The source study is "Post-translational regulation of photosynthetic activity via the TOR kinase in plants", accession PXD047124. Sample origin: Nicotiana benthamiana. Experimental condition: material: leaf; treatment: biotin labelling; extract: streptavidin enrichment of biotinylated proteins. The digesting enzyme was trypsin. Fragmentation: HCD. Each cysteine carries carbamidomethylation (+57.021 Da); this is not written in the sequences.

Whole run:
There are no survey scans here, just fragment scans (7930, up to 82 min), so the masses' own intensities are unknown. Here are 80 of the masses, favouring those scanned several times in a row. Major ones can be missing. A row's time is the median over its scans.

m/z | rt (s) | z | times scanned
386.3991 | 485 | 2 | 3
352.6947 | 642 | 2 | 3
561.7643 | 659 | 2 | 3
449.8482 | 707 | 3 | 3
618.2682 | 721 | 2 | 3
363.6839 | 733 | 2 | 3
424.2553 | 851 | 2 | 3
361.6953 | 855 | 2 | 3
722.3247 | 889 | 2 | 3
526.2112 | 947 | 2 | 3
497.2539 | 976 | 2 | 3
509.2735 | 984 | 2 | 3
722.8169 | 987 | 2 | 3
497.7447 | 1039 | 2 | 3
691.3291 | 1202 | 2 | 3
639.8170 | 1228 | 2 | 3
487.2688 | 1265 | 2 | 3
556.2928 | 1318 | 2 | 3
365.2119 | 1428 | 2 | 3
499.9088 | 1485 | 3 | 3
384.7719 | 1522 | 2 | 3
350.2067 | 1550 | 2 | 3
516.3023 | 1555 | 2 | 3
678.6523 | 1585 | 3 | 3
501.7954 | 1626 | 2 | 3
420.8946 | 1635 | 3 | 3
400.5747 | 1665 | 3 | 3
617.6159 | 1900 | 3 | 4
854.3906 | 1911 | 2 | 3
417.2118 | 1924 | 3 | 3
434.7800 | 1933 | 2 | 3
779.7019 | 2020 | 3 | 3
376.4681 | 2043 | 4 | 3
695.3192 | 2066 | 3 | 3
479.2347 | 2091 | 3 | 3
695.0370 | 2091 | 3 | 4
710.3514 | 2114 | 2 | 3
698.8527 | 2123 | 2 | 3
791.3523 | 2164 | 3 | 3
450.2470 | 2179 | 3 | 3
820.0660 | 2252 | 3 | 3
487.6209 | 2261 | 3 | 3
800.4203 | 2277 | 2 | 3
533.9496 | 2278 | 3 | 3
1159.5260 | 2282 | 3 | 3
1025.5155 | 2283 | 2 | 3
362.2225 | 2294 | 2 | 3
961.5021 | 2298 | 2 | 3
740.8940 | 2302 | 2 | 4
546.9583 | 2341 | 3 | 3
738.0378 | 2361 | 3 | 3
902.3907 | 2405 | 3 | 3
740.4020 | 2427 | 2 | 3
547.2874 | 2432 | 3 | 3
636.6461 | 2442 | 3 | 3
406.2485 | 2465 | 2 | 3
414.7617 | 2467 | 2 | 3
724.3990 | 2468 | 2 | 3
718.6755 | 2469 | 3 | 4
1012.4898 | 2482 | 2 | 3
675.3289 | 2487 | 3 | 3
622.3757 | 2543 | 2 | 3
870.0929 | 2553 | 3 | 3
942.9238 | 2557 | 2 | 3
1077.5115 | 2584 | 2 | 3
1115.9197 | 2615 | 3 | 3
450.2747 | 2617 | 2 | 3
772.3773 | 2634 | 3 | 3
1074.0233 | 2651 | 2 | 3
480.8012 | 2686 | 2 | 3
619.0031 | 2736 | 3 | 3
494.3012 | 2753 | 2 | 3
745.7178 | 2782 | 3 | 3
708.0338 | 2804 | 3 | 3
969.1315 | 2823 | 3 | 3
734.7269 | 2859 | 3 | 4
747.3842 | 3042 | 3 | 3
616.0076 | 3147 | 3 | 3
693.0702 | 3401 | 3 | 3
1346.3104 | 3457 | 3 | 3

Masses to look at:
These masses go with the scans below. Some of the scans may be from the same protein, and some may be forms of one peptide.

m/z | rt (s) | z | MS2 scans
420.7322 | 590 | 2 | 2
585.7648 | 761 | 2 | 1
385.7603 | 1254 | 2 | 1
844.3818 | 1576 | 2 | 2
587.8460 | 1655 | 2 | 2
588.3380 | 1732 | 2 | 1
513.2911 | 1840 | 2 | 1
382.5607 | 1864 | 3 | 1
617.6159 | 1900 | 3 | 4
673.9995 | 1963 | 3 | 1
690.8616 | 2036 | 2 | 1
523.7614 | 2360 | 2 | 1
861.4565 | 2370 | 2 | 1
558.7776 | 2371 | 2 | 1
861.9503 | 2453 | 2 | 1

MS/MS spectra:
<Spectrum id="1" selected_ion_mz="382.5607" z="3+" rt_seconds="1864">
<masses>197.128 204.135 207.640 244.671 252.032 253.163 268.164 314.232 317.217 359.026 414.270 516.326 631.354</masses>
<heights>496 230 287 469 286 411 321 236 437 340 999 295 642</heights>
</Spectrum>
Fragment annotation: y3 at 317.217 | y4 at 414.270 | y4++ at 207.640 | b4 at 516.326 | b5 at 631.354 | b2-NH3 at 253.163 | int(PGL) at 268.164
Potential peptides:
1) IRVFDTPGLK | 90%

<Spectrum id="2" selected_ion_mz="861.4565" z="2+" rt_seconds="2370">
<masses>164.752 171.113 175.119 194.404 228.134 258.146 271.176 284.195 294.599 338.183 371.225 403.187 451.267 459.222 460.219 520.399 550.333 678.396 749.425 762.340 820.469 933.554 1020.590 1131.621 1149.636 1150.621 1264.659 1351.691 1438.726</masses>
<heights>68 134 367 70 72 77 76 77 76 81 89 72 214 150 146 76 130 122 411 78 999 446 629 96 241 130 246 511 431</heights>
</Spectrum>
Fragment annotation: y1 at 175.119 | y2 at 338.183 | y3 at 451.267 | y4 at 550.333 | y5 at 678.396 | y6 at 749.425 | y7 at 820.469 | y8 at 933.554 | y9 at 1020.590 | y10 at 1149.636 | y11 at 1264.659 | y12 at 1351.691 | y13 at 1438.726 | b2 at 171.113 | b3 at 284.195 | b4 at 371.225 | y10-H2O at 1131.621 | int(QV) at 228.134 | int(GLS) at 258.146 | int(LSSD) at 403.187
Potential peptides:
1) LGLSSDESIAAQVLYR | 99%

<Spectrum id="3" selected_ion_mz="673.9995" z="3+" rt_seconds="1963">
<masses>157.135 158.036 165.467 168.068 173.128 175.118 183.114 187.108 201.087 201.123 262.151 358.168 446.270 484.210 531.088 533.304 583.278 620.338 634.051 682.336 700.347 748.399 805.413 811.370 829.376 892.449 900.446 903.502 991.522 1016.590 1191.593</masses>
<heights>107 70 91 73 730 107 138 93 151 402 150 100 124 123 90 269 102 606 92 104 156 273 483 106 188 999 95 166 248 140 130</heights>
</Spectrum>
Fragment annotation: y1 at 175.118 | y2 at 262.151 | y4 at 446.270 | y5 at 533.304 | y6 at 620.338 | y7 at 748.399 | y8 at 805.413 | y9 at 892.449 | y10 at 991.522 | y12 at 1191.593 | b2 at 201.123 | b7 at 700.347 | b9 at 900.446 | b2-H2O at 183.114 | b5-H2O at 484.210 | b6-H2O at 583.278 | b7-H2O at 682.336 | b8-H2O at 811.370 | a2 at 173.128 | int(VS) at 187.108 | int(EA) at 201.087
Potential peptides:
1) SIEGDVVEAEVSGQSSAISR | 99%

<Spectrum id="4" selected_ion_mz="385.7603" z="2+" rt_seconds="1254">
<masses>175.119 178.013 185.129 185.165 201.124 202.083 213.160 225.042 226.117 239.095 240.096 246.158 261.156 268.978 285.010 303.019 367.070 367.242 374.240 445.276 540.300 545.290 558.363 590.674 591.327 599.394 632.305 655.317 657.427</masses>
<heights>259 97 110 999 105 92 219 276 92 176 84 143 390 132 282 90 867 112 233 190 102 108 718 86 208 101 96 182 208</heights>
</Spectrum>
Fragment annotation: y2 at 261.156 | y3 at 374.240 | y4 at 445.276 | y5 at 558.363 | y6 at 657.427 | b2 at 213.160 | a2 at 185.165 | int(IA) at 185.129
Potential peptides:
1) IVIAINK | 90%

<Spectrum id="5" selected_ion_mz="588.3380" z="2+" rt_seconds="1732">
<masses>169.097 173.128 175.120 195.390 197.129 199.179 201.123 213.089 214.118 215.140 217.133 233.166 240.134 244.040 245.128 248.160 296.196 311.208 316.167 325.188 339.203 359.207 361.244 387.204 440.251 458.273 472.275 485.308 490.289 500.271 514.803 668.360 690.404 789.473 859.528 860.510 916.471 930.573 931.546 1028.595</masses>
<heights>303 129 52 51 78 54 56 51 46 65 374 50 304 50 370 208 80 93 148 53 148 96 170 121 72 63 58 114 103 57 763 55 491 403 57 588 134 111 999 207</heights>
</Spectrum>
Fragment annotation: y2 at 248.160 | y3 at 361.244 | y4 at 490.289 | y6 at 690.404 | y7 at 789.473 | y8 at 860.510 | y9 at 931.546 | y10 at 1028.595 | y10++ at 514.803 | b2 at 245.128 | b3 at 316.167 | b4 at 387.204 | y4-H2O at 472.275 | a2 at 217.133 | a4 at 359.207 | int(PA) at 169.097 | int(VT-CO) at 173.128 | int(IT-H2O) at 197.129 | int(VT) at 201.123 | int(IT) at 215.140 | int(PAA) at 240.134 | int(PAAV) at 339.203 | int(PAAVT) at 440.251
Potential peptides:
1) FPAAVTVQ(+0.98)ITK | 99%

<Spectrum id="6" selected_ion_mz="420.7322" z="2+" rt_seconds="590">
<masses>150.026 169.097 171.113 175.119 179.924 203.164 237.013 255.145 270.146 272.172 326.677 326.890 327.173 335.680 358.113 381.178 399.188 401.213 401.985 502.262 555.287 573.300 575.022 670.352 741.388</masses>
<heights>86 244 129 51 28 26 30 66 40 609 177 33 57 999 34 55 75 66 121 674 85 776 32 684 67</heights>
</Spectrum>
Fragment annotation: y1 at 175.119 | y2 at 272.172 | y3 at 401.213 | y4 at 502.262 | y5 at 573.300 | y6 at 670.352 | y6++ at 335.680 | y7 at 741.388 | b2 at 171.113 | y2-NH3 at 255.145 | y5-H2O at 555.287 | y6-H2O++ at 326.677 | int(AP) at 169.097 | int(PAT) at 270.146 | int(PATQ(+0.98)) at 399.188
Potential peptides:
1) VAPATQ(+0.98)PR | 99%

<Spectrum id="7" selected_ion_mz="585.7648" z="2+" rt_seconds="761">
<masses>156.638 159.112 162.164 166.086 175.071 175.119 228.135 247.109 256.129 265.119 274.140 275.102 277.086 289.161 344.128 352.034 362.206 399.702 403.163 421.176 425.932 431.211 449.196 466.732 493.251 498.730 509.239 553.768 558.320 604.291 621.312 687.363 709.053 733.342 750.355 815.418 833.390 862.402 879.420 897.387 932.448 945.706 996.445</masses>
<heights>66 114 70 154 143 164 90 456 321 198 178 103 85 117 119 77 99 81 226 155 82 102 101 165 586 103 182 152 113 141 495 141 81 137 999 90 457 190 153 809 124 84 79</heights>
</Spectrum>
Fragment annotation: y1 at 175.119 | y2 at 289.161 | y4 at 493.251 | y5 at 621.312 | y6 at 750.355 | y7 at 897.387 | y7++ at 449.196 | y8 at 996.445 | y8++ at 498.730 | b2 at 175.071 | b3 at 274.140 | b4 at 421.176 | y5-NH3 at 604.291 | y7-CH4SO at 833.390 | y8-CH4SO++ at 466.732 | b3-H2O at 256.129 | b4-H2O at 403.163 | parent-CH4SO++ at 553.768 | int(VM(+15.99)) at 247.109 | int(M(+15.99)E) at 277.086
Potential peptides:
1) SSVM(+15.99)EQGFNR | 99%

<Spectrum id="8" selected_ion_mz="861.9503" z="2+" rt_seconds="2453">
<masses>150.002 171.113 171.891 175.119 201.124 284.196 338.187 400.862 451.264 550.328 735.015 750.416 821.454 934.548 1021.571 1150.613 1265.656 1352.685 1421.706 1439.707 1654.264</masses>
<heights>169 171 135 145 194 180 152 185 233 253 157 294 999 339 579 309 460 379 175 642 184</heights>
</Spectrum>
Relative to scan 2, this peptide measures about 0.99 Da heavier. Recurring here: that scan's b2, b3, y1, y2, y3 and y4. Moved by the same mass: scan 2's y6 to 750.416, y7 to 821.454, y8 to 934.548, y9 to 1021.571, y10 to 1150.613.
Fragment annotation: y1 at 175.119 | y2 at 338.187 | y3 at 451.264 | y4 at 550.328 | y6 at 750.416 | y7 at 821.454 | y8 at 934.548 | y9 at 1021.571 | y10 at 1150.613 | y11 at 1265.656 | y12 at 1352.685 | y13 at 1439.707 | b2 at 171.113 | b3 at 284.196 | y13-H2O at 1421.706 | int(LS) at 201.124
Potential peptides:
1) LGLSSDESIAAQ(+0.98)VLYR | 95%

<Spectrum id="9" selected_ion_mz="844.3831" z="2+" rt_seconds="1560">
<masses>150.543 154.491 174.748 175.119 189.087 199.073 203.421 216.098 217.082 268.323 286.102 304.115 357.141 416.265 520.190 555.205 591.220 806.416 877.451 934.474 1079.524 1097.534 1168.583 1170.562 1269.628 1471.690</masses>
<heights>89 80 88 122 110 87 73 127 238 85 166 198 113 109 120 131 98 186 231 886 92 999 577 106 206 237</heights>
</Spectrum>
Fragment annotation: y1 at 175.119 | y3 at 416.265 | y6 at 806.416 | y7 at 877.451 | y8 at 934.474 | y9 at 1097.534 | y10 at 1168.583 | y11 at 1269.628 | y13 at 1471.690 | b2 at 217.082 | b3 at 304.115 | b5 at 520.190 | b6 at 591.220 | y9-H2O at 1079.524 | b2-H2O at 199.073 | b3-H2O at 286.102 | a2 at 189.087
Potential peptides:
1) SQ(+0.98)SDTAYGANFELQR | 98%

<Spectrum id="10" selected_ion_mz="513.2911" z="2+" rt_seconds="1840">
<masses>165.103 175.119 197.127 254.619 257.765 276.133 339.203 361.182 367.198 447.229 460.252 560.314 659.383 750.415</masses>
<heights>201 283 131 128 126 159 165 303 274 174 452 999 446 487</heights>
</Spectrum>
Fragment annotation: y1 at 175.119 | y4 at 447.229 | y5 at 560.314 | y6 at 659.383 | b4 at 367.198 | a4 at 339.203
Potential peptides:
1) (-17.03)-QAALVLNASR | 90%

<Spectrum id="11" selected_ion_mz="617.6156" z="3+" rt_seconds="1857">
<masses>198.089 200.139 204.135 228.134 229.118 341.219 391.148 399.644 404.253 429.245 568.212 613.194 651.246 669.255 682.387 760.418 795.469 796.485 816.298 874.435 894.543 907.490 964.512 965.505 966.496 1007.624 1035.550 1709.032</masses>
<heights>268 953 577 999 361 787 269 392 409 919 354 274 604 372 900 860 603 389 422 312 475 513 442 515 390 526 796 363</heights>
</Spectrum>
Fragment annotation: y2 at 204.135 | y4 at 404.253 | y7 at 760.418 | y8 at 907.490 | y9 at 964.512 | y10 at 1035.550 | b6 at 568.212 | b7 at 669.255 | b8 at 816.298 | b7-H2O at 651.246 | b8-H2O++ at 399.644
Potential peptides:
1) HGDNGSTM(+15.99)AGFDIQSIGK | 90%

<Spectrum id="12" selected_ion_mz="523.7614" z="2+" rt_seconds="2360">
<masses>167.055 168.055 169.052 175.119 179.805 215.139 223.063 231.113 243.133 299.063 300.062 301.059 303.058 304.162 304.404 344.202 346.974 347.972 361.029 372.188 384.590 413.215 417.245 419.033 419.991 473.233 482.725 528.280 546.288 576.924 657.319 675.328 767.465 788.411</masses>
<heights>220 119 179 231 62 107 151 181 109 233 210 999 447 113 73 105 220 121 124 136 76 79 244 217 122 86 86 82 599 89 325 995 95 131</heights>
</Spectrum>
Fragment annotation: y1 at 175.119 | y2 at 304.162 | y3 at 417.245 | y4 at 546.288 | y5 at 675.328 | y6 at 788.411 | b3 at 372.188 | y4-H2O at 528.280 | y5-H2O at 657.319 | a2 at 231.113 | int(IE-CO) at 215.139 | int(IE) at 243.133
Potential peptides:
1) (-17.03)-QFIEELER | 99%

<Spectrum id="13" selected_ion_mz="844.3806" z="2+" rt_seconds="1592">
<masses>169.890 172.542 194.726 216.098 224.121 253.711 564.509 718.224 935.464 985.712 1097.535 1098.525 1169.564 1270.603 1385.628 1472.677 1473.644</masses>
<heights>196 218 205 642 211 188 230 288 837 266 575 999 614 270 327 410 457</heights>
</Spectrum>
Fragment annotation: y8 at 935.464 | y9 at 1098.525 | y10 at 1169.564 | y11 at 1270.603 | y12 at 1385.628 | y13 at 1472.677 | b2 at 216.098
Potential peptides:
1) SQSDTAYGANFELQ(+0.98)R | 45%
2) SQSDTAYGAN(+0.98)FELQR | 35%

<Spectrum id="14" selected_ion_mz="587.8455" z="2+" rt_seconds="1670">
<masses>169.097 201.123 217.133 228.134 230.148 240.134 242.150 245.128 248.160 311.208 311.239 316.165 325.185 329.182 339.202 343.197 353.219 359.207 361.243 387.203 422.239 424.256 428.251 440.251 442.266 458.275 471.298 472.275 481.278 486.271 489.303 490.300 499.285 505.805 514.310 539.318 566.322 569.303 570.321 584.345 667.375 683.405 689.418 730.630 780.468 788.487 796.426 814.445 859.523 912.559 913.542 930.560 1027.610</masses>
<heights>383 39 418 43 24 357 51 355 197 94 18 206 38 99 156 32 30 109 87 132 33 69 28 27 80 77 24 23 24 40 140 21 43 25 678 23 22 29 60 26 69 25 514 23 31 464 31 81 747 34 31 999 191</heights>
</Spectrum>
Compared with scan 5, the neutral mass is about 0.98 Da lighter. The peaks in common include scan 5's b2, b3, b4, y2 and y3. Shifted by that mass: scan 5's y4 to 489.303, y6 to 689.418, y7 to 788.487, y8 to 859.523, y9 to 930.560.
Fragment annotation: y2 at 248.160 | y3 at 361.243 | y4 at 489.303 | y6 at 689.418 | y7 at 788.487 | y8 at 859.523 | y9 at 930.560 | y10 at 1027.610 | y10++ at 514.310 | b2 at 245.128 | b3 at 316.165 | b4 at 387.203 | b5 at 486.271 | b8 at 814.445 | y2-H2O at 230.148 | y4-NH3 at 472.275 | y9-NH3 at 913.542 | b6-H2O at 569.303 | a2 at 217.133 | a4 at 359.207 | a5 at 458.275 | int(PA) at 169.097 | int(VT) at 201.123 | int(VQ) at 228.134 | int(PAA) at 240.134 | int(QI) at 242.150 | int(QIT-H2O) at 325.185 | int(TVQ) at 329.182 | int(PAAV) at 339.202 | int(QIT) at 343.197 | int(VTVQ) at 428.251 | int(PAAVT) at 440.251 | int(TVQI) at 442.266 | int(PAAVTV) at 539.318
Potential peptides:
1) FPAAVTVQITK | 99%

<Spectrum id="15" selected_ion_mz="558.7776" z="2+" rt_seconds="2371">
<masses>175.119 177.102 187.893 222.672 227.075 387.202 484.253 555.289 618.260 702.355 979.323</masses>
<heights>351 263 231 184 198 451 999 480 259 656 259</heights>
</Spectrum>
Fragment annotation: y1 at 175.119 | y3 at 387.202 | y4 at 484.253 | y5 at 555.289 | y6 at 702.355
Potential peptides:
1) (-17.03)-QVGFFAPPDR | 99%

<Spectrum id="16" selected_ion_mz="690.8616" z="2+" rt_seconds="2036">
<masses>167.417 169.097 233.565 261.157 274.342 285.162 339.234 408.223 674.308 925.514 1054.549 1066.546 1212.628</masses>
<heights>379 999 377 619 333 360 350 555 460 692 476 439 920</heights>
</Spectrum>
Fragment annotation: y2 at 261.157 | y3 at 408.223 | y8 at 925.514 | y9 at 1054.549 | y11 at 1212.628 | b2 at 169.097
Potential peptides:
1) PASAEGFTVIFNK | 90%

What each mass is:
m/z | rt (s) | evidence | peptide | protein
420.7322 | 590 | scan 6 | VAPATQ(+0.98)PR | psaA
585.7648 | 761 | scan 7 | SSVM(+15.99)EQGFNR | Translocase of chloroplast 159, chloroplastic-like (A0AC58TTH2)
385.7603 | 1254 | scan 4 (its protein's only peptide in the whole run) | IVIAINK | Translation initiation factor IF-2, chloroplastic (A0A1U7XF93) (rests on one peptide)
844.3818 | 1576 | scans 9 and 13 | SQ(+0.98)SDTAYGANFELQR | Translocase of chloroplast 159, chloroplastic-like (A0AC58TTH2)
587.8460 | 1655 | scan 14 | FPAAVTVQITK | Translocase of chloroplast 159, chloroplastic-like (A0AC58TTH2)
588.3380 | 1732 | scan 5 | FPAAVTVQ(+0.98)ITK | Translocase of chloroplast 159, chloroplastic-like (A0AC58TTH2)
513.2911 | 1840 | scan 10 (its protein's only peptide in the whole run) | (-17.03)-QAALVLNASR | Calcium-transporting ATPase (A0A1U7UM27) (rests on one peptide)
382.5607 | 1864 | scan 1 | IRVFDTPGLK | Translocase of chloroplast 159, chloroplastic-like (A0AC58TTH2)
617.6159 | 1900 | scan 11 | HGDNGSTM(+15.99)AGFDIQSIGK | Translocase of chloroplast 159, chloroplastic-like (A0AC58TTH2)
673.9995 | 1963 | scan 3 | SIEGDVVEAEVSGQSSAISR | Translocase of chloroplast 159, chloroplastic-like (A0AC58TTH2)
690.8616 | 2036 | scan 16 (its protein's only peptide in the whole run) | PASAEGFTVIFNK | RPM1-interacting protein 4 isoform X1 (A0A1S3ZJY6) (rests on one peptide)
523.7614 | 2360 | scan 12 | (-17.03)-QFIEELER | Translocase of chloroplast 159, chloroplastic-like (A0AC58TTH2)
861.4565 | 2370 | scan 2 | LGLSSDESIAAQVLYR | a variant or close relative of Translocase of chloroplast 159, chloroplastic-like (A0AC58TTH2)
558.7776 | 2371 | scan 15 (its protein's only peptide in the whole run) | (-17.03)-QVGFFAPPDR | Translation initiation factor eIF2B subunit delta (A0A1U7VYY3) (rests on one peptide)
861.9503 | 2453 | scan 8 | LGLSSDESIAAQ(+0.98)VLYR | a variant or close relative of Translocase of chloroplast 159, chloroplastic-like (A0AC58TTH2)

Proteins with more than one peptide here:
- Scans 1, 2, 3, 5, 7, 8, 9, 11, 12 and 14: 8 peptides of Translocase of chloroplast 159, chloroplastic-like (LOC142161645, A0AC58TTH2, Nicotiana tabacum) or of its close relatives. Scan 13 may belong here too.